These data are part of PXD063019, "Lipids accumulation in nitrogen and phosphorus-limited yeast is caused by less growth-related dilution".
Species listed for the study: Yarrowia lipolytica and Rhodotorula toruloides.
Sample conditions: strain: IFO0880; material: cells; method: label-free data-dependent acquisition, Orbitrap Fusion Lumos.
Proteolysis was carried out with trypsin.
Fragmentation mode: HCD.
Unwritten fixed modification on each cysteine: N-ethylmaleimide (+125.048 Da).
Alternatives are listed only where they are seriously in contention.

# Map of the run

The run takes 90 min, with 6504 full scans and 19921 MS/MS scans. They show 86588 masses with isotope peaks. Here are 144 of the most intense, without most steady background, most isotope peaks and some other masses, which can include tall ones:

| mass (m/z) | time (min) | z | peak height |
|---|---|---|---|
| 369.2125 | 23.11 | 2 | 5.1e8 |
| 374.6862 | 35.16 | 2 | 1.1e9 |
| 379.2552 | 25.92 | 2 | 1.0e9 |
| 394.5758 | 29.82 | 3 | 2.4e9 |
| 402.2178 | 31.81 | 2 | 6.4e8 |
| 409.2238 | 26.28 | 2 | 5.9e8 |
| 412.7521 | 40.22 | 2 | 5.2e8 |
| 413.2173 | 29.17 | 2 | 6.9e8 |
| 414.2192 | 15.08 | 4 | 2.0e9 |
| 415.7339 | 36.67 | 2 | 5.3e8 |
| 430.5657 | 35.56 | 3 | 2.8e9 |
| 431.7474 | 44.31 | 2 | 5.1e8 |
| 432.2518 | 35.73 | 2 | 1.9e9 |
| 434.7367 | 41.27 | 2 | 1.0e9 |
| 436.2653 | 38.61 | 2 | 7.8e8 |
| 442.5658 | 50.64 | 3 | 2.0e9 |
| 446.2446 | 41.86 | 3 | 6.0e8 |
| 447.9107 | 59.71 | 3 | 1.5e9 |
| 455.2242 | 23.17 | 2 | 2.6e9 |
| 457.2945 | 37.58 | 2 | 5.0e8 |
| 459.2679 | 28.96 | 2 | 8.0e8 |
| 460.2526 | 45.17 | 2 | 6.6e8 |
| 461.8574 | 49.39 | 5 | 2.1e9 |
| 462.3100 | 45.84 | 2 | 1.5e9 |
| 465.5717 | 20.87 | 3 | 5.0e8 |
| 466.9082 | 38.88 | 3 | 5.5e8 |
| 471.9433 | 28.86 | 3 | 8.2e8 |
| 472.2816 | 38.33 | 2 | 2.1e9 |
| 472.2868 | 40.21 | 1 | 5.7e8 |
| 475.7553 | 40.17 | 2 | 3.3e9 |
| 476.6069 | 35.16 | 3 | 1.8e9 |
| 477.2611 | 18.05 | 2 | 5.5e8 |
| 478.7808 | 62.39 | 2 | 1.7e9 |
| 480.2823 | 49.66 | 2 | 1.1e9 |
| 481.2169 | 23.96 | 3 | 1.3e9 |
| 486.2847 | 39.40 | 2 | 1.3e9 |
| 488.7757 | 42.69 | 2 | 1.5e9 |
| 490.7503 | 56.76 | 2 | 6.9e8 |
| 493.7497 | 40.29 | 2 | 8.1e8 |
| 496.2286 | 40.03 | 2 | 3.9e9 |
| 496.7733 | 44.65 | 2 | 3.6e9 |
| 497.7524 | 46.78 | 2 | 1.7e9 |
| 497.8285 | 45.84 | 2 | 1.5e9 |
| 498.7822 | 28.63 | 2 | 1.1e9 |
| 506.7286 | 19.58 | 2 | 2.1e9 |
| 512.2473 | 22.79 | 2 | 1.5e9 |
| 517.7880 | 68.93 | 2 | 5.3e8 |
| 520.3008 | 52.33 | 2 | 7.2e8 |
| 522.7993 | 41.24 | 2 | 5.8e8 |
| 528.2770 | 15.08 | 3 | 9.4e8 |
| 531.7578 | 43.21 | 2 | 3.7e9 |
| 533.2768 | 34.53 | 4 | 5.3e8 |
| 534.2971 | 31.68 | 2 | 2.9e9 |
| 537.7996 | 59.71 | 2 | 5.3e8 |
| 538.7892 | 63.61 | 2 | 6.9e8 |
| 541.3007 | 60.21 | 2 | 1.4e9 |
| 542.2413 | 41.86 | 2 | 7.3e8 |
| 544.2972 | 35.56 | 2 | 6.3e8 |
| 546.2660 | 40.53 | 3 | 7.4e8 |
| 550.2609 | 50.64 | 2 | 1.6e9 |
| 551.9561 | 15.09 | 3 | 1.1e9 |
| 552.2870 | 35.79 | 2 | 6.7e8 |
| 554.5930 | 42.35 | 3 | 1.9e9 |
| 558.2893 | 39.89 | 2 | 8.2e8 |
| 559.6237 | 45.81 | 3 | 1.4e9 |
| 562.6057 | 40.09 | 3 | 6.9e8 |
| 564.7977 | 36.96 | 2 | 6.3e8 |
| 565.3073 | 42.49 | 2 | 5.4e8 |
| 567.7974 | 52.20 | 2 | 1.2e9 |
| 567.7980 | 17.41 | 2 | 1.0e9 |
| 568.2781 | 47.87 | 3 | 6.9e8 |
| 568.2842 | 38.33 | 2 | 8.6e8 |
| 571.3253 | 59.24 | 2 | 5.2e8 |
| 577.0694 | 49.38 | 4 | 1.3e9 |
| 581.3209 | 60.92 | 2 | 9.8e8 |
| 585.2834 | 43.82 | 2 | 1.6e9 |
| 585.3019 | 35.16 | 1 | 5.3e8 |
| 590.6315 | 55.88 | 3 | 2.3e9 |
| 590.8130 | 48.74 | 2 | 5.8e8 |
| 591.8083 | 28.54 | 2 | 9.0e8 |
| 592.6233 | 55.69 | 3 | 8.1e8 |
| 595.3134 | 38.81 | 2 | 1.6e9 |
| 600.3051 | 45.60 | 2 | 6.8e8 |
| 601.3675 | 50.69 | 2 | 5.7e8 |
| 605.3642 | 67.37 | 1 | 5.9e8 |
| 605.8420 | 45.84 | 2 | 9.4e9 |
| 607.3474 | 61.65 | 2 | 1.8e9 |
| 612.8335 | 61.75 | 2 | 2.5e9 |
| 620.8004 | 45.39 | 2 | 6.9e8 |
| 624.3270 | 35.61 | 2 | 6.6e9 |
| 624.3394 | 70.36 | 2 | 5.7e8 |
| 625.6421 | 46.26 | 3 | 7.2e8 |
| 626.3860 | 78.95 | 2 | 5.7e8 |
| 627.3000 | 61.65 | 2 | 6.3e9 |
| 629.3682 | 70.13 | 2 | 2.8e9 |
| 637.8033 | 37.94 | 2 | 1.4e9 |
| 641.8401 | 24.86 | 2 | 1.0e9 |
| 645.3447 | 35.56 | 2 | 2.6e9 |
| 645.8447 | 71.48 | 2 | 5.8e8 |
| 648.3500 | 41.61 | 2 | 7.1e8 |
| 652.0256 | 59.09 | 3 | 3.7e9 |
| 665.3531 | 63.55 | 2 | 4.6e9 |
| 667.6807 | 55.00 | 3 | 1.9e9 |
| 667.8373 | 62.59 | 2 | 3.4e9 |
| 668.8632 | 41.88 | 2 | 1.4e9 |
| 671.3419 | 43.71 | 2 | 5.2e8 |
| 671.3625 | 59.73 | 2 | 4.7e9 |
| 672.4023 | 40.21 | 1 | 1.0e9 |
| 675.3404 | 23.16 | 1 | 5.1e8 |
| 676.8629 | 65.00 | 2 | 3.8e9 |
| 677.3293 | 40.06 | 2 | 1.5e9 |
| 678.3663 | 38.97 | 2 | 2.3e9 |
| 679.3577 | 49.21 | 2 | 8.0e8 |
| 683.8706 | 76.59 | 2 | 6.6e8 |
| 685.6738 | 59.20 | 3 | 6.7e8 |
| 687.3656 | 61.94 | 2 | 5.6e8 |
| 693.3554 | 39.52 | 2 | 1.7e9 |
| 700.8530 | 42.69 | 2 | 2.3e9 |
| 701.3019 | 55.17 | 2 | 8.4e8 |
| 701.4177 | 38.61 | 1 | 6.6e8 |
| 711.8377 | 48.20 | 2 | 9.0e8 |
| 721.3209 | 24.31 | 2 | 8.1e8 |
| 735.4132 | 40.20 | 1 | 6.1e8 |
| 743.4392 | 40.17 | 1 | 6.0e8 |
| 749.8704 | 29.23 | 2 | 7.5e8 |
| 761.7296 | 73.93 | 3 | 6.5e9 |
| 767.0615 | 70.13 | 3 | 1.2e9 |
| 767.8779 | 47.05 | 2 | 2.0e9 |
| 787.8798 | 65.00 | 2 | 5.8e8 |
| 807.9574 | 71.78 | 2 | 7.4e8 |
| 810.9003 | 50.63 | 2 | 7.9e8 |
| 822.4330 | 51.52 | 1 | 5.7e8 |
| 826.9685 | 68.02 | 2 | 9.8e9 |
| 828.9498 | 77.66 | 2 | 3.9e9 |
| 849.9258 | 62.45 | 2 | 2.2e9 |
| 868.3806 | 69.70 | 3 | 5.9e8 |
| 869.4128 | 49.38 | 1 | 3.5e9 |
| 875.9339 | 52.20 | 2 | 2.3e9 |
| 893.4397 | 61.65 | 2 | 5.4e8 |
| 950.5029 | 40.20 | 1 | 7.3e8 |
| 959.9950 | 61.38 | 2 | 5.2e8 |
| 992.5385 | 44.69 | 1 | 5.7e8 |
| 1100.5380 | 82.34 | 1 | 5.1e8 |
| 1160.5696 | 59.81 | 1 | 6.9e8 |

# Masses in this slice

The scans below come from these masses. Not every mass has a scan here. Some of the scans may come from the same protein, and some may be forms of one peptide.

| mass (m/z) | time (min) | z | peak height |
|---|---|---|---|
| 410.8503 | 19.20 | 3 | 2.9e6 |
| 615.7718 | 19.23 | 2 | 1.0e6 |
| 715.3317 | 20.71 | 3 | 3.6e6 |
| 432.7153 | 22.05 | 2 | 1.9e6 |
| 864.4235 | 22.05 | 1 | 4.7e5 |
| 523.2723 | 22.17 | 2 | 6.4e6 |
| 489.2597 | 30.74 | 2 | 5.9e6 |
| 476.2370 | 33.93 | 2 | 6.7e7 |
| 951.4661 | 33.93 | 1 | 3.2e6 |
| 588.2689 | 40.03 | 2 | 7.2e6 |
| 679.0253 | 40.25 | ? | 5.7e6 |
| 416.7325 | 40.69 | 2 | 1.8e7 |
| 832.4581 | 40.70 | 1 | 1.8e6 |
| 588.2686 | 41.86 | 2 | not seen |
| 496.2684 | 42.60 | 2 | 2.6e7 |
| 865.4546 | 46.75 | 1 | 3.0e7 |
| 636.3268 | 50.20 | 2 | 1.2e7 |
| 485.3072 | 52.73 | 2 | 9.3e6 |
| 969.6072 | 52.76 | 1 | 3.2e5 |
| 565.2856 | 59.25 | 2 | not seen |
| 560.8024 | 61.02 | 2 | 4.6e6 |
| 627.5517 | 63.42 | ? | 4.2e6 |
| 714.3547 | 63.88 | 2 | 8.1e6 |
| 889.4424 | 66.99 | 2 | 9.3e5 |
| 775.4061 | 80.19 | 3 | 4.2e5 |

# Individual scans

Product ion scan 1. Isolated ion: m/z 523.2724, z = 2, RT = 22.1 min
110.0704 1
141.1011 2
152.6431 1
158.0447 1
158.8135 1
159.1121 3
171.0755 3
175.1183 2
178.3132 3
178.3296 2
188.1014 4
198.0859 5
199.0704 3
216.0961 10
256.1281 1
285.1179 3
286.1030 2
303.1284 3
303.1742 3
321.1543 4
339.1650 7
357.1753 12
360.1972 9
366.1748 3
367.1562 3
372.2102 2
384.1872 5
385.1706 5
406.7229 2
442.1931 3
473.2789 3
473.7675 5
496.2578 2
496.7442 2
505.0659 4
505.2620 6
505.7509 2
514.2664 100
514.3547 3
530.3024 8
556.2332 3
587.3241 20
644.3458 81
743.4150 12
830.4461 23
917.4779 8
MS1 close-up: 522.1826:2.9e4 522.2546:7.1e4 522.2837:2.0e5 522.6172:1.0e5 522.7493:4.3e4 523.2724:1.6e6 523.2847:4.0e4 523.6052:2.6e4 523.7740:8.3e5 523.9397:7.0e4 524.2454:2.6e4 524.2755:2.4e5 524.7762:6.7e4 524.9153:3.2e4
Marked peaks: 514.2664 -> parent-H2O²⁺; 644.3458 -> y_8; 830.4461 -> y_10; 587.3241 -> y_7; 743.4150 -> y_9; 216.0961 -> b_2; 360.1972 -> y_4; 530.3024 -> y_6; 917.4779 -> y_11; 198.0859 -> b_2-H2O; 385.1706 -> b_4-NH3; 384.1872 -> b_4-H2O; 188.1014 -> a_2; 199.0704 -> b_2-NH3; 285.1179 -> b_3-H2O; 473.2789 -> y_5; 556.2332 -> b_7-NH3; 442.1931 -> b_5-NH3; 303.1742 -> y_3; 303.1284 -> b_3; 372.2102 -> y_9²⁺; 406.7229 -> y_10-H2O²⁺; 175.1183 -> y_1; 286.1030 -> b_3-NH3
Sequences that fit:
1) QSSVGGGLGGAR - confident

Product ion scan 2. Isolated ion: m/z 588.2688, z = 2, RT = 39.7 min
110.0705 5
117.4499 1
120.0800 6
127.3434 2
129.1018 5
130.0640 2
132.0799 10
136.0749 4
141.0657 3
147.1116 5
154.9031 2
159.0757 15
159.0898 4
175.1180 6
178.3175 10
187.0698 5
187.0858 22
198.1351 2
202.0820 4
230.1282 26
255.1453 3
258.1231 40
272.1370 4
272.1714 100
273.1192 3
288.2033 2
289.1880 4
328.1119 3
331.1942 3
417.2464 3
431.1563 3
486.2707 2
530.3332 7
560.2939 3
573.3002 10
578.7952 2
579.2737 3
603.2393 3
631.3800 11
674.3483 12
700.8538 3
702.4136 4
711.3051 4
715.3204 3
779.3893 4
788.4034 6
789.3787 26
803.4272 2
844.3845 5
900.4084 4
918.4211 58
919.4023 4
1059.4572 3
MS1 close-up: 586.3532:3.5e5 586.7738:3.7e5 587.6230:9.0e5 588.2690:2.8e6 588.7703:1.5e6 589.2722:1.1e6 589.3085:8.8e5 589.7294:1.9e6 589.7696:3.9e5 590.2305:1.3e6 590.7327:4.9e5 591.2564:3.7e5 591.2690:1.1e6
Marked peaks: 272.1714 -> y_2; 918.4211 -> y_8; 258.1231 -> b_2; 230.1282 -> a_2; 789.3787 -> y_7; 674.3483 -> y_6; 573.3002 -> y_5; 175.1180 -> y_1; 159.0898 -> immonium W; 900.4084 -> y_8-H2O; 579.2737 -> parent-H2O²⁺; 603.2393 -> b_5; 255.1453 -> y_2-NH3; 431.1563 -> internal-WED; 486.2707 -> y_4
Sequences that fit:
1) AWEDTSVDPR - confident
Looks chimeric with: DASAAHASFSNATLQAAK [z=3] - 147.1116 -> y_1; 187.0698 -> b_2; 289.1880 -> y_3; 417.2464 -> y_4; 530.3332 -> y_5; 631.3800 -> y_6; 702.4136 -> y_7; 711.3051 -> b_8; 1059.4572 -> b_11

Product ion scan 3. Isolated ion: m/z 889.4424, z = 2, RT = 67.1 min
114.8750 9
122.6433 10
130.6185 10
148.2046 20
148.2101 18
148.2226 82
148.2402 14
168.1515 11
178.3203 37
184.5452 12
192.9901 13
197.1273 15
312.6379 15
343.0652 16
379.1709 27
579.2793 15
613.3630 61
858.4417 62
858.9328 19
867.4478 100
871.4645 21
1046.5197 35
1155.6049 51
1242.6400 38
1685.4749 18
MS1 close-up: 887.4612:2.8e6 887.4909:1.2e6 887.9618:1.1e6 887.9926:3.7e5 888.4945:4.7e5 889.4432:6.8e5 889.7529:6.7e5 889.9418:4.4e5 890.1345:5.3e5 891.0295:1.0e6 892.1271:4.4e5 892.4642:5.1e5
Marked peaks: no ion series assigned
Sequences that fit: no reliable match

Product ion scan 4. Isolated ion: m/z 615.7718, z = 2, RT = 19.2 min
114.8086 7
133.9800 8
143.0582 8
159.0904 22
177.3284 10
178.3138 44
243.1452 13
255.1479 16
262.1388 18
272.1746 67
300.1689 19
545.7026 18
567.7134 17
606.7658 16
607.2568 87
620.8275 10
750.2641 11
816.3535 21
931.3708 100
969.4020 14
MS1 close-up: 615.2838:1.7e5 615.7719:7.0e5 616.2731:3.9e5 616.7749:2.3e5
Marked peaks: 931.3708 -> y_8; 607.2568 -> parent-NH3²⁺; 272.1746 -> a_2; 159.0904 -> immonium W; 300.1689 -> b_2; 262.1388 -> y_2; 606.7658 -> parent-H2O²⁺; 969.4020 -> b_8
Sequences that fit:
1) WIDSQSHDDK - probable

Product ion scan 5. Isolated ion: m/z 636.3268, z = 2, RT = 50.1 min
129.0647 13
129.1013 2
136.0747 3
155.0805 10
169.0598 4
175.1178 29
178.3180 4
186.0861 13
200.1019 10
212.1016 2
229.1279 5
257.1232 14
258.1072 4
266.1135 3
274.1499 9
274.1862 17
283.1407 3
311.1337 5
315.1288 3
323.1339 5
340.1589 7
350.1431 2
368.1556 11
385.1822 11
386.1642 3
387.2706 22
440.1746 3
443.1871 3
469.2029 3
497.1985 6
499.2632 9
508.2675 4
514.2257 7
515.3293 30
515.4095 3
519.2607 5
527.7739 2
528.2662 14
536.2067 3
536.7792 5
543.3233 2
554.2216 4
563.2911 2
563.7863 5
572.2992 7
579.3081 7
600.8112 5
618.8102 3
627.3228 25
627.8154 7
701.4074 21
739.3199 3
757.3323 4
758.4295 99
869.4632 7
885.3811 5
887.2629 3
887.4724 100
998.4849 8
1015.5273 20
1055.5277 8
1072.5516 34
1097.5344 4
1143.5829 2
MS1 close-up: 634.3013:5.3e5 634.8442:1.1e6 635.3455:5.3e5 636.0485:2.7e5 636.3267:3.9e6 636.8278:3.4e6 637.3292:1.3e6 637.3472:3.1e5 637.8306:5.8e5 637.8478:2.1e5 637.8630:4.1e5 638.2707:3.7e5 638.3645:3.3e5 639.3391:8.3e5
Marked peaks: 887.4724 -> y_7; 758.4295 -> y_6; 1072.5516 -> y_9; 515.3293 -> y_4; 175.1178 -> y_1; 627.3228 -> parent-H2O²⁺; 387.2706 -> y_3; 701.4074 -> y_5; 1015.5273 -> y_8; 274.1862 -> y_2; 528.2662 -> y_9-NH3²⁺; 257.1232 -> b_4; 186.0861 -> internal-GQ; 129.0647 -> b_2; 385.1822 -> b_5; 368.1556 -> b_5-NH3; 200.1019 -> b_3; 499.2632 -> y_8-H2O²⁺; 1055.5277 -> y_9-NH3; 514.2257 -> b_6; 572.2992 -> y_10²⁺; 627.8154 -> parent-NH3²⁺; 869.4632 -> y_7-H2O; 497.1985 -> b_6-NH3; 229.1279 -> a_4; 536.7792 -> y_9²⁺; 885.3811 -> b_9; 600.8112 -> y_11²⁺; 563.7863 -> y_10-NH3²⁺; 508.2675 -> y_8²⁺; 757.3323 -> b_8; 554.2216 -> b_7-NH3; 1097.5344 -> b_11; 258.1072 -> internal-QE; 315.1288 -> internal-GQE; 386.1642 -> internal-AGQE; 739.3199 -> b_8-H2O; 563.2911 -> y_10-H2O²⁺; 527.7739 -> y_9-H2O²⁺; 1143.5829 -> y_10
Sequences that fit:
1) AGAGQEGWQLVR - confident

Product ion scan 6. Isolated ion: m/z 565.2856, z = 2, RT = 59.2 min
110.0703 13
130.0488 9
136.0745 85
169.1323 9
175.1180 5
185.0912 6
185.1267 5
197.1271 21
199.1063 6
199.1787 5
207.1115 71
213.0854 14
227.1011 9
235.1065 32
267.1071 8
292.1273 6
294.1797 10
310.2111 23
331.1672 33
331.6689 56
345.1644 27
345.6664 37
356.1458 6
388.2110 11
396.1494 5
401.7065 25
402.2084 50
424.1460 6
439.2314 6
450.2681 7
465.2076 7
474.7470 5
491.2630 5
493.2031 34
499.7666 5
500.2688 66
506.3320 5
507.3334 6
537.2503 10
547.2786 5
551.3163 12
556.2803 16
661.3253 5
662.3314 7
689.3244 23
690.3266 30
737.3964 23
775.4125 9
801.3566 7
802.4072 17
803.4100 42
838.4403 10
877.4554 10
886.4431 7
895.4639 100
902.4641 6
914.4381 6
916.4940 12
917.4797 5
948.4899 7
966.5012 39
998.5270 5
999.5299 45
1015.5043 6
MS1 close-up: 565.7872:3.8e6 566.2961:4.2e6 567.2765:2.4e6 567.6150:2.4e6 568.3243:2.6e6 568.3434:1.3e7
Marked peaks: 895.4639 -> y_8; 136.0745 -> immonium Y; 207.1115 -> a_2; 966.5012 -> y_9; 235.1065 -> b_2; 737.3964 -> y_6; 556.2803 -> parent-H2O²⁺; 551.3163 -> y_5; 294.1797 -> y_2; 838.4403 -> y_7; 877.4554 -> y_8-H2O; 450.2681 -> y_4; 948.4899 -> y_9-H2O; 292.1273 -> b_3; 439.2314 -> y_8-H2O²⁺; 474.7470 -> y_9-H2O²⁺
Sequences that fit:
1) YAGTWTGVFK - confident

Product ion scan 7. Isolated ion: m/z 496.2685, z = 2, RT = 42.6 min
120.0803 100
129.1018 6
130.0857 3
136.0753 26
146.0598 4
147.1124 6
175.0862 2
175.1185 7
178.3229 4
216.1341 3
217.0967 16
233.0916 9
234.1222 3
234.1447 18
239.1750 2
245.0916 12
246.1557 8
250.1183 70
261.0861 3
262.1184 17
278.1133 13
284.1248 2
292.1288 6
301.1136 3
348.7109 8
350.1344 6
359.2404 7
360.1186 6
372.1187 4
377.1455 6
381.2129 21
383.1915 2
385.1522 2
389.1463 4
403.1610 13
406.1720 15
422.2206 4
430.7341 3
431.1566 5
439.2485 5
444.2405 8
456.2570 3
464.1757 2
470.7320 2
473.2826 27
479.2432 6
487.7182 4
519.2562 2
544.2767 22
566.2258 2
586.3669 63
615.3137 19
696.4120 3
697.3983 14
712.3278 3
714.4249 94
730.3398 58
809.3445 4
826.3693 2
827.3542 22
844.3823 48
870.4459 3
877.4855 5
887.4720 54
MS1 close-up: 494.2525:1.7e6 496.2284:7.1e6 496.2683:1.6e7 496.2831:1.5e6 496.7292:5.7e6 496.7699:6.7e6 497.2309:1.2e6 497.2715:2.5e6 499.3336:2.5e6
Marked peaks: 714.4249 -> y_6; 250.1183 -> a_2; 586.3669 -> y_5; 473.2826 -> y_4; 136.0753 -> immonium Y; 406.1720 -> b_3; 697.3983 -> y_6-NH3; 278.1133 -> b_2; 246.1557 -> y_2; 175.1185 -> y_1; 359.2404 -> y_3; 877.4855 -> y_7; 439.2485 -> y_7²⁺; 389.1463 -> b_3-NH3; 261.0861 -> b_2-NH3; 430.7341 -> y_7-NH3²⁺; 456.2570 -> y_4-NH3; 519.2562 -> b_4
Sequences that fit:
1) NYQLNLAR - confident
Looks chimeric with: FNDAYFSK [z=2] - 147.1124 -> y_1; 234.1447 -> y_2; 262.1184 -> b_2; 377.1455 -> b_3; 381.2129 -> y_3; 544.2767 -> y_4; 615.3137 -> y_5; 730.3398 -> y_6; 844.3823 -> y_7

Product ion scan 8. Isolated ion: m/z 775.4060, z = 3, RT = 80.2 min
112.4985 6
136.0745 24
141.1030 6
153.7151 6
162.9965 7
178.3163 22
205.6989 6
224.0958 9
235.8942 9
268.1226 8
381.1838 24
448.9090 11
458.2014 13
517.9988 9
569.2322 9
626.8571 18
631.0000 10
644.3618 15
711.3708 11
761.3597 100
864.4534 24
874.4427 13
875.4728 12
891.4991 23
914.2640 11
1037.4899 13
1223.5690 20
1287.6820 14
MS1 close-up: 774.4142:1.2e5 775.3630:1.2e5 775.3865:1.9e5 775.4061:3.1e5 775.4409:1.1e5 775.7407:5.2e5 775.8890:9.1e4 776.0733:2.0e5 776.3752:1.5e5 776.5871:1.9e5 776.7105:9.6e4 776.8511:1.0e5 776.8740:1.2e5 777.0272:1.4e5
Marked peaks: 761.3597 -> y_6; 864.4534 -> y_15-H2O²⁺; 136.0745 -> immonium Y; 381.1838 -> y_6²⁺; 891.4991 -> b_9; 1223.5690 -> y_10; 644.3618 -> b_13²⁺; 1287.6820 -> b_13; 1037.4899 -> y_8; 874.4427 -> y_7
Sequences that fit:
1) SLGIAHAQLPIGEYLPEMQTR - probable

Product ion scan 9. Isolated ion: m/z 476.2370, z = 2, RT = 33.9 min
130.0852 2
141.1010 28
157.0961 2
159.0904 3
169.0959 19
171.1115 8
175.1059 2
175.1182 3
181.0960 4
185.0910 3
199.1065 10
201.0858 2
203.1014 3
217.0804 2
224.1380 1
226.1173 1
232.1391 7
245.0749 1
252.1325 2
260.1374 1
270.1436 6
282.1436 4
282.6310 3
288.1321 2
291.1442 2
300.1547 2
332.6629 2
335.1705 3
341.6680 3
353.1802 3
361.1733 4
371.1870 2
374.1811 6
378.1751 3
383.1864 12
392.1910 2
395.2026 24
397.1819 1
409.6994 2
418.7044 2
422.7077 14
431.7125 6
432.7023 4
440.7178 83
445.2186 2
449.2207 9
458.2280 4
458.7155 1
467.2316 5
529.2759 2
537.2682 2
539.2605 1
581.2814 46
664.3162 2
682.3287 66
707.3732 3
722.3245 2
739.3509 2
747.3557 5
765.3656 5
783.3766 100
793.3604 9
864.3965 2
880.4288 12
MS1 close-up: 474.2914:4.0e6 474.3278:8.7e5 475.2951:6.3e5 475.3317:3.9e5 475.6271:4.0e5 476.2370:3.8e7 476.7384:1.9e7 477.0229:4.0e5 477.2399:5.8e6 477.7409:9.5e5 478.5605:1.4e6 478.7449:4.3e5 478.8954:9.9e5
Marked peaks: 783.3766 -> y_6; 440.7178 -> y_7²⁺; 682.3287 -> y_5; 581.2814 -> y_4; 141.1010 -> a_2; 395.2026 -> y_3; 169.0959 -> b_2; 383.1864 -> y_6-H2O²⁺; 880.4288 -> y_7; 199.1065 -> internal-PT; 171.1115 -> internal-PT-CO; 232.1391 -> y_2; 270.1436 -> b_3; 431.7125 -> y_7-H2O²⁺; 467.2316 -> parent-H2O²⁺; 765.3656 -> y_6-H2O; 181.0960 -> internal-PT-H2O; 282.1436 -> internal-PTT-H2O; 353.1802 -> b_4-H2O; 185.0910 -> internal-TT-H2O; 159.0904 -> immonium W; 341.6680 -> y_5²⁺; 378.1751 -> y_3-NH3; 282.6310 -> y_4-NH3²⁺; 175.1182 -> y_1; 203.1014 -> internal-TT; 371.1870 -> b_4; 332.6629 -> y_5-H2O²⁺; 291.1442 -> y_4²⁺; 664.3162 -> y_5-H2O; 175.1059 -> internal-TT-CO; 252.1325 -> b_3-H2O; 392.1910 -> y_6²⁺; 288.1321 -> internal-TW; 300.1547 -> internal-PTT; 260.1374 -> internal-TW-CO; 539.2605 -> b_5-H2O
Sequences that fit:
1) APTTWYGR - confident

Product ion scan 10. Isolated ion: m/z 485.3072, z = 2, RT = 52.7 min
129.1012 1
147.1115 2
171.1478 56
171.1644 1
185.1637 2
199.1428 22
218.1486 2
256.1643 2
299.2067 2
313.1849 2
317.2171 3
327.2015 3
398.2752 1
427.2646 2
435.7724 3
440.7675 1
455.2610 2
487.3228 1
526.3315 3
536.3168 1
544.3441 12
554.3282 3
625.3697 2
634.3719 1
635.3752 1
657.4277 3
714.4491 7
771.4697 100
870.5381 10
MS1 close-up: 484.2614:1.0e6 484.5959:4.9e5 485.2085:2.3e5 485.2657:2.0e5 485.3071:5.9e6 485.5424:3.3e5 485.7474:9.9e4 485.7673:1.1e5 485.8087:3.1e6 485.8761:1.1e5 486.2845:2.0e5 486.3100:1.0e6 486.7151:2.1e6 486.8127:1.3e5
Marked peaks: 771.4697 -> y_9; 171.1478 -> a_2; 199.1428 -> b_2; 544.3441 -> y_6; 870.5381 -> y_10; 714.4491 -> y_8; 657.4277 -> y_7; 435.7724 -> y_10²⁺; 327.2015 -> internal-VGGL; 317.2171 -> y_3; 256.1643 -> b_3; 218.1486 -> y_2; 299.2067 -> y_3-H2O; 147.1115 -> y_1; 313.1849 -> b_4; 129.1012 -> y_1-H2O; 487.3228 -> y_5
Sequences that fit:
1) VVGGLGGLVAK - confident

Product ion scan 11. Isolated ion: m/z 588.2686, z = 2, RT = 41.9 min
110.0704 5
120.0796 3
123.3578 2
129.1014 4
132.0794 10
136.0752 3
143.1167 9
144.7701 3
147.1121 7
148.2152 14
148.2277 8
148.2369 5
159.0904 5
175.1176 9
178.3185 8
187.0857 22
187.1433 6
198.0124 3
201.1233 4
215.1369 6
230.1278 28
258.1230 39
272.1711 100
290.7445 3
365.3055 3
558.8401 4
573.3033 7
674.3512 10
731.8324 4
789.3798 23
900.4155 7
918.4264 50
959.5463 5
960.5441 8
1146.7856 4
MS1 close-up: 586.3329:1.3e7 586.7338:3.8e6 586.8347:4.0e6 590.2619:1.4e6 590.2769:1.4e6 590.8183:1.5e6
Same precursor as scan 2, but 2 min later. Recurring here: scan 2's b_2, y_1, y_2, y_5, y_6, y_7 and y_8.
Marked peaks: 272.1711 -> y_2; 918.4264 -> y_8; 258.1230 -> b_2; 230.1278 -> a_2; 789.3798 -> y_7; 674.3512 -> y_6; 175.1176 -> y_1; 900.4155 -> y_8-H2O; 573.3033 -> y_5; 159.0904 -> immonium W
Sequences that fit:
1) AWEDTSVDPR - confident

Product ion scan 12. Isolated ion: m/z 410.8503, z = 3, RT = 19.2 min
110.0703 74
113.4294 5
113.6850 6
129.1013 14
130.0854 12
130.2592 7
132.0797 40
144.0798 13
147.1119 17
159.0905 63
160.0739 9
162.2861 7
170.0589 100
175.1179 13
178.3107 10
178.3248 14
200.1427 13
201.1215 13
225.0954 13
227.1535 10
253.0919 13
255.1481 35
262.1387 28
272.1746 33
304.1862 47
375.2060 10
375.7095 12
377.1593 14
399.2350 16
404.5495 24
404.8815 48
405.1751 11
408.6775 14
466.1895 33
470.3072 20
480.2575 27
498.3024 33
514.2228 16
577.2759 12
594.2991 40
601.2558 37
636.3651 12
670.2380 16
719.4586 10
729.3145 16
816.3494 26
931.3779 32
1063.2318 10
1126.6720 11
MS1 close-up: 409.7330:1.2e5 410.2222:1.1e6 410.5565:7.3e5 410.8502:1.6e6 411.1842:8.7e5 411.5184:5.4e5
Marked peaks: 110.0703 -> immonium H; 159.0905 -> immonium W; 601.2558 -> y_5; 272.1746 -> a_2; 466.1895 -> y_8²⁺; 931.3779 -> y_8; 262.1387 -> y_2; 816.3494 -> y_7; 147.1119 -> y_1; 514.2228 -> y_4; 729.3145 -> y_6; 129.1013 -> y_1-H2O; 377.1593 -> y_3; 408.6775 -> y_7²⁺; 130.0854 -> y_1-NH3; 405.1751 -> parent-NH3³⁺
Sequences that fit:
1) WIDSQSHDDK - confident
Looks chimeric with: IREVHNSFAR [z=3] - 175.1179 -> y_1; 399.2350 -> b_3; 480.2575 -> y_4; 498.3024 -> b_4; 594.2991 -> y_5

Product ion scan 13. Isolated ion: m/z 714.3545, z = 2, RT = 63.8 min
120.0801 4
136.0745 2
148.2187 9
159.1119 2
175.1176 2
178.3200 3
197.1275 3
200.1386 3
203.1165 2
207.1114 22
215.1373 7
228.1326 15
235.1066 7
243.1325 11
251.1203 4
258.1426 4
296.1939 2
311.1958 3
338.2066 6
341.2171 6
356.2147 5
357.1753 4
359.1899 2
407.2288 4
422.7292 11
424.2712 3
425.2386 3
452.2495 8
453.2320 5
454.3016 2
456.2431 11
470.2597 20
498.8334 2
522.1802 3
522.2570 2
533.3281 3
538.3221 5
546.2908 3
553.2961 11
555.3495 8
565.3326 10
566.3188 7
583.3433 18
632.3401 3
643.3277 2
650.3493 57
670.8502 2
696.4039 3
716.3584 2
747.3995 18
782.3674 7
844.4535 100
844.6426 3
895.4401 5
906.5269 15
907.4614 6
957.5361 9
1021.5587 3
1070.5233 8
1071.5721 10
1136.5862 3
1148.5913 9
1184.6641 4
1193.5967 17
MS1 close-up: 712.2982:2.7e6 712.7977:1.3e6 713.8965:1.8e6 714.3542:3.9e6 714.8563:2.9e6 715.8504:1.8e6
Marked peaks: 207.1114 -> a_2; 1193.5967 -> y_11; 906.5269 -> y_8; 235.1066 -> b_2; 120.0801 -> immonium F; 1021.5587 -> y_9; 533.3281 -> y_5; 522.1802 -> b_5; 696.4039 -> y_6; 1136.5862 -> y_10; 136.0745 -> immonium Y; 670.8502 -> y_12²⁺
Sequences that fit:
1) SFGDDPLYSTVVK - probable

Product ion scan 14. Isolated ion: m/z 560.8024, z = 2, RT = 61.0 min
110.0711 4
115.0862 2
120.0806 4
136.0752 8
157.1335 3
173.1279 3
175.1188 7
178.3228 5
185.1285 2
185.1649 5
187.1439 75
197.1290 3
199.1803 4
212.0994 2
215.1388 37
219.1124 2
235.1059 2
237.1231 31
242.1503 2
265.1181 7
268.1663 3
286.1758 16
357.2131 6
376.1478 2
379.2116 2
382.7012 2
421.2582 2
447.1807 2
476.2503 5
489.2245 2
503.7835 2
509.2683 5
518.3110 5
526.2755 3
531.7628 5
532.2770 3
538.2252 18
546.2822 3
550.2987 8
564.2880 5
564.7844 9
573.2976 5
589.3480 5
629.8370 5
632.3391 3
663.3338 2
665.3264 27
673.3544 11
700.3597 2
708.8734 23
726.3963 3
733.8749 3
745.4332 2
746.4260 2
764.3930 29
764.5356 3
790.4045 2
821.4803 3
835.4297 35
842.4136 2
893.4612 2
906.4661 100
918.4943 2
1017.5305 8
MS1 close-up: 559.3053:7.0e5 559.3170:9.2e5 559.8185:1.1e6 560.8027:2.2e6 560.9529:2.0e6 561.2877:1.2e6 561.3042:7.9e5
Marked peaks: 906.4661 -> y_8; 187.1439 -> a_2; 215.1388 -> b_2; 835.4297 -> y_7; 764.3930 -> y_6; 665.3264 -> y_5; 286.1758 -> b_3; 550.2987 -> y_4; 175.1188 -> y_1; 357.2131 -> b_4; 120.0806 -> immonium F; 157.1335 -> internal-LA-CO; 268.1663 -> b_3-H2O; 197.1290 -> b_2-H2O; 421.2582 -> y_3; 185.1285 -> internal-LA; 382.7012 -> y_6²⁺; 242.1503 -> internal-AAV
Sequences that fit:
1) TLAAVDEFVR - confident

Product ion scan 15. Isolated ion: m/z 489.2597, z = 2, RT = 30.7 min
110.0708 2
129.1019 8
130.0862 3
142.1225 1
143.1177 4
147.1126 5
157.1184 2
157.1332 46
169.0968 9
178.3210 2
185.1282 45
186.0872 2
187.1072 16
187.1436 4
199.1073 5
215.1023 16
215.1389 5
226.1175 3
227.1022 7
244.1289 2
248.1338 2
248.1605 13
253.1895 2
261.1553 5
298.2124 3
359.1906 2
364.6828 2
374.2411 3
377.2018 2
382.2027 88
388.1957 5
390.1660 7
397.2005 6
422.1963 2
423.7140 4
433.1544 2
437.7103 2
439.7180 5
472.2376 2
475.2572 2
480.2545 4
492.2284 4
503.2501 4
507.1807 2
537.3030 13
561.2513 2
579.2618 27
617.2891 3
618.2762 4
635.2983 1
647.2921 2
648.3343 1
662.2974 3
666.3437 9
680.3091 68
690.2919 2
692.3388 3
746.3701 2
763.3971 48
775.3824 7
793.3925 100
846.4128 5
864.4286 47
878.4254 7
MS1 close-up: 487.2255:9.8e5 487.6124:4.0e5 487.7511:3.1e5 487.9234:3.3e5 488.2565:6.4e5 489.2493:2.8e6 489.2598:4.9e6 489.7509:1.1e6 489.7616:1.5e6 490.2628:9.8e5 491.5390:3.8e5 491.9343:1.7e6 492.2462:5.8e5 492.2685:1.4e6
Marked peaks: 793.3925 -> y_7; 680.3091 -> y_6; 864.4286 -> y_8; 157.1332 -> a_2; 185.1282 -> b_2; 579.2618 -> y_5; 248.1605 -> y_2; 129.1019 -> y_1-H2O; 775.3824 -> y_7-H2O; 397.2005 -> y_7²⁺; 147.1126 -> y_1; 215.1389 -> internal-LT; 846.4128 -> y_8-H2O; 388.1957 -> y_7-H2O²⁺; 423.7140 -> y_8-H2O²⁺; 480.2545 -> parent-H2O²⁺; 492.2284 -> y_4; 187.1436 -> internal-LT-CO; 298.2124 -> b_3; 662.2974 -> y_6-H2O; 130.0862 -> y_1-NH3; 433.1544 -> internal-TSDE; 377.2018 -> y_3; 561.2513 -> y_5-H2O; 359.1906 -> y_3-H2O
Sequences that fit:
1) LALTSDETK - confident

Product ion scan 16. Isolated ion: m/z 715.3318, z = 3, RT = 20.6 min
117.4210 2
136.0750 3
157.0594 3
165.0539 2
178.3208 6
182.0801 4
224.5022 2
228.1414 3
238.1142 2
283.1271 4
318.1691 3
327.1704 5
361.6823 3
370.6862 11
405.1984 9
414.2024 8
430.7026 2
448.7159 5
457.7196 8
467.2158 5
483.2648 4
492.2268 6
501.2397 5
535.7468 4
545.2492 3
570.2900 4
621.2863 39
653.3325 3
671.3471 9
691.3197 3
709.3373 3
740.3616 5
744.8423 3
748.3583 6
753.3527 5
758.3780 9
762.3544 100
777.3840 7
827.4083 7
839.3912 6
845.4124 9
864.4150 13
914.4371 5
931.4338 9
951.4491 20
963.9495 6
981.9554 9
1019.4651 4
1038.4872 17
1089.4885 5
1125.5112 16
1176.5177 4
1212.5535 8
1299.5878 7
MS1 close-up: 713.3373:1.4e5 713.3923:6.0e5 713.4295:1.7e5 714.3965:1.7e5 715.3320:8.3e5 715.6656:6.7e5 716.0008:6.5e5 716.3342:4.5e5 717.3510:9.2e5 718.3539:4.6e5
Marked peaks: 762.3544 -> b_16²⁺; 621.2863 -> y_6; 951.4491 -> y_9; 1038.4872 -> y_10; 1125.5112 -> y_11; 864.4150 -> y_8; 370.6862 -> b_8-H2O²⁺; 981.9554 -> b_21²⁺; 931.4338 -> b_20²⁺; 671.3471 -> b_7; 758.3780 -> b_8; 845.4124 -> b_9; 1212.5535 -> y_12; 414.2024 -> b_9-H2O²⁺; 457.7196 -> b_10-H2O²⁺; 1299.5878 -> y_13; 827.4083 -> b_9-H2O; 777.3840 -> y_7; 839.3912 -> b_18²⁺; 327.1704 -> b_7-H2O²⁺; 753.3527 -> b_16-H2O²⁺; 1089.4885 -> b_12-NH3; 501.2397 -> b_11-H2O²⁺; 740.3616 -> b_8-H2O; 467.2158 -> y_4; 914.4371 -> b_10-H2O; 483.2648 -> b_5; 1176.5177 -> b_13-NH3; 283.1271 -> y_2; 182.0801 -> y_1; 1019.4651 -> b_11; 570.2900 -> b_6; 709.3373 -> parent-H2O³⁺; 653.3325 -> b_7-H2O; 136.0750 -> immonium Y; 228.1414 -> b_2; 545.2492 -> b_12-NH3²⁺
Sequences that fit:
1) RAPSASTSSSSSSSSRPGPSTY - confident

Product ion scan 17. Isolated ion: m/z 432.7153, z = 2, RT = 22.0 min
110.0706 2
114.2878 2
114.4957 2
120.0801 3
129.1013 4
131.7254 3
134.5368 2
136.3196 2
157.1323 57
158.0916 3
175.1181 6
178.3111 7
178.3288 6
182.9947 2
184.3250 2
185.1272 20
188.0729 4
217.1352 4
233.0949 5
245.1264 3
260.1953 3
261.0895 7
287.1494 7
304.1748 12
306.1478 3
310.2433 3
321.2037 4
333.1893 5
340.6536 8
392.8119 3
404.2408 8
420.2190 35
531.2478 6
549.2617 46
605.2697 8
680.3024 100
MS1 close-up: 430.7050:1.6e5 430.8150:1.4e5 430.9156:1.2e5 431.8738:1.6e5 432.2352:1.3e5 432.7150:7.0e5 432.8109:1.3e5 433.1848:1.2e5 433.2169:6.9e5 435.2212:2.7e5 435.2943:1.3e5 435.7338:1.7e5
Marked peaks: 680.3024 -> y_6; 157.1323 -> a_2; 549.2617 -> y_5; 420.2190 -> y_4; 185.1272 -> b_2; 340.6536 -> y_6²⁺; 261.0895 -> internal-ME; 175.1181 -> y_1; 531.2478 -> y_5-H2O; 333.1893 -> y_3; 233.0949 -> internal-ME-CO; 245.1264 -> y_2-NH3; 158.0916 -> y_1-NH3
Sequences that fit:
1) ALMESASR - probable

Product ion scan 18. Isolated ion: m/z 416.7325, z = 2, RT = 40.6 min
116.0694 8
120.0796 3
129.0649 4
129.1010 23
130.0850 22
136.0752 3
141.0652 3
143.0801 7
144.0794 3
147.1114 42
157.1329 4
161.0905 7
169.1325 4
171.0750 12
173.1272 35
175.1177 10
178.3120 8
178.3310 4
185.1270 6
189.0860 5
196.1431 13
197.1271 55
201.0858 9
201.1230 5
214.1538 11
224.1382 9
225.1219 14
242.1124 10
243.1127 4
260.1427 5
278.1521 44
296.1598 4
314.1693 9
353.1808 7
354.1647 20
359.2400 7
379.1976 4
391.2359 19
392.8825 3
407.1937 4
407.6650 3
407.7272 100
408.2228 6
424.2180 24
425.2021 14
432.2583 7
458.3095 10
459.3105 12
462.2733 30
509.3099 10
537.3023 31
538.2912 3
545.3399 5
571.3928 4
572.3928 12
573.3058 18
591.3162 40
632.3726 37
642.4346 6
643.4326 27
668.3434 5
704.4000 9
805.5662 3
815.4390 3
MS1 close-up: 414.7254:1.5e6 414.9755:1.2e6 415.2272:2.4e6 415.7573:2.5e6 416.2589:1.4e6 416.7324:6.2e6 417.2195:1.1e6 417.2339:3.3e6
Marked peaks: 407.7272 -> parent-H2O²⁺; 278.1521 -> y_2; 147.1114 -> y_1; 591.3162 -> y_5; 537.3023 -> b_5-H2O; 462.2733 -> y_4; 424.2180 -> b_4-H2O; 129.1010 -> y_1-H2O; 130.0850 -> y_1-NH3; 354.1647 -> b_3-NH3; 391.2359 -> y_3; 573.3058 -> y_5-H2O; 425.2021 -> b_4-NH3; 225.1219 -> b_2-NH3; 214.1538 -> a_2; 314.1693 -> internal-LEA; 201.0858 -> internal-EA; 704.4000 -> y_6; 224.1382 -> b_2-H2O; 353.1808 -> b_3-H2O; 185.1270 -> internal-AL; 408.2228 -> parent-NH3²⁺; 668.3434 -> b_6-H2O; 260.1427 -> y_2-H2O; 296.1598 -> y_5²⁺; 157.1329 -> internal-AL-CO; 538.2912 -> b_5-NH3
Sequences that fit:
1) QLEALMK - probable
2) QLEAIMK - unlikely

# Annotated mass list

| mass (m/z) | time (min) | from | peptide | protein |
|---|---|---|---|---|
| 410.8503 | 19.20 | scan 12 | WIDSQSHDDK | RHTO0S13e00210g1_1 (A0A061BI66) |
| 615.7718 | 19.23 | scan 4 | WIDSQSHDDK | RHTO0S13e00210g1_1 (A0A061BI66) |
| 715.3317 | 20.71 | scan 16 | RAPSASTSSSSSSSSRPGPSTY | PIF1 |
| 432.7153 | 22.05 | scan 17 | ALMESASR | Nucleolar protein 9 (A0A0K3CAQ7) |
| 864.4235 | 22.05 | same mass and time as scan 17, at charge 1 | ALMESASR | Nucleolar protein 9 (A0A0K3CAQ7) |
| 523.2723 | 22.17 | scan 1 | QSSVGGGLGGAR | PIF1 |
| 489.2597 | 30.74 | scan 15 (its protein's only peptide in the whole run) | LALTSDETK | Sucrase/ferredoxin-like-domain containing protein (A0A0K3CBY9) (rests on one peptide) |
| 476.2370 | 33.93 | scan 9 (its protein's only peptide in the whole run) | APTTWYGR | BY PROTMAP: gi|647396290|emb|CDR38323.1| RHTO0S03e08240g1_1 [Rhodosporidium toruloides] (A0A0K3CBZ3) (rests on one peptide) |
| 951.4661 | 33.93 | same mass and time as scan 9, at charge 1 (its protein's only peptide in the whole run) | APTTWYGR | BY PROTMAP: gi|647396290|emb|CDR38323.1| RHTO0S03e08240g1_1 [Rhodosporidium toruloides] (A0A0K3CBZ3) (rests on one peptide) |
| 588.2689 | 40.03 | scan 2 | AWEDTSVDPR | RHTO0S13e00210g1_1 (A0A061BI66) |
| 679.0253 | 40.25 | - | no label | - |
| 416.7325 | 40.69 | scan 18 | QLEALMK | Nucleolar protein 9 (A0A0K3CAQ7) |
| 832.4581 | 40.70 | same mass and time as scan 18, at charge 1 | QLEALMK | Nucleolar protein 9 (A0A0K3CAQ7) |
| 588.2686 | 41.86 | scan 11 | AWEDTSVDPR | RHTO0S13e00210g1_1 (A0A061BI66) |
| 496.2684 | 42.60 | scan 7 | NYQLNLAR | RHTO0S01e15786g1_1 (A0A061ALF3) |
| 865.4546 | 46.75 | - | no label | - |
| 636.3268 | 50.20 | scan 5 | AGAGQEGWQLVR | RHTO0S01e15786g1_1 (A0A061ALF3) |
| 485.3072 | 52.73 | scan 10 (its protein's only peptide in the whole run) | VVGGLGGLVAK | FGENESH: predicted gene_6.97 protein (A0A0K3CC69) (rests on one peptide) |
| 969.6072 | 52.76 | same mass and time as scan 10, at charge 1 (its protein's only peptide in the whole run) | VVGGLGGLVAK | FGENESH: predicted gene_6.97 protein (A0A0K3CC69) (rests on one peptide) |
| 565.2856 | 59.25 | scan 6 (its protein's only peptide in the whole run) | YAGTWTGVFK | BY PROTMAP: gi|647396337|emb|CDR38424.1| RHTO0S03e09384g1_1 [Rhodosporidium toruloides] (A0A0K3C4Q8) (rests on one peptide) |
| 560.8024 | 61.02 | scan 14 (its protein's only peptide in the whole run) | TLAAVDEFVR | Alkaline-phosphatase-like, core domain-containing protein (A0A0K3CFL9) (rests on one peptide) |
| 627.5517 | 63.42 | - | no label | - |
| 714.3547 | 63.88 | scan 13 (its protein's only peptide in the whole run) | SFGDDPLYSTVVK | Acyltransferase (A0A2T0AEC2) (rests on one peptide) |
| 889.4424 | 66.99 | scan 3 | no label | - |
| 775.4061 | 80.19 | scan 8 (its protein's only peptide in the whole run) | SLGIAHAQLPIGEYLPEMQTR | tRNA (guanine(9)-N1)-methyltransferase (A0A0K3C7F0) (rests on one peptide) |

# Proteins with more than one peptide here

- Scans 1 and 16: 2 peptides of ATP-dependent DNA helicase PIF1 (PIF1, A0A0K3C6U0). These scans cover residues 64-75 and 121-142 of its 681 residues.
- Scans 2, 4, 11 and 12: 2 peptides of RHTO0S13e00210g1_1 (RHTO0S_13e00210g, A0A061BI66). These scans cover residues 499-508 and 541-550 of its 800 residues.
- Scans 5 and 7: 2 peptides of RHTO0S01e15786g1_1 (RHTO0S_01e15786g, A0A061ALF3). These scans cover residues 400-411 and 611-618 of its 938 residues.
- Scans 17 and 18: 2 peptides of Nucleolar protein 9 (FGENESH: predicted gene_3.44, A0A0K3CAQ7). These scans cover residues 486-492 and 516-523 of its 807 residues.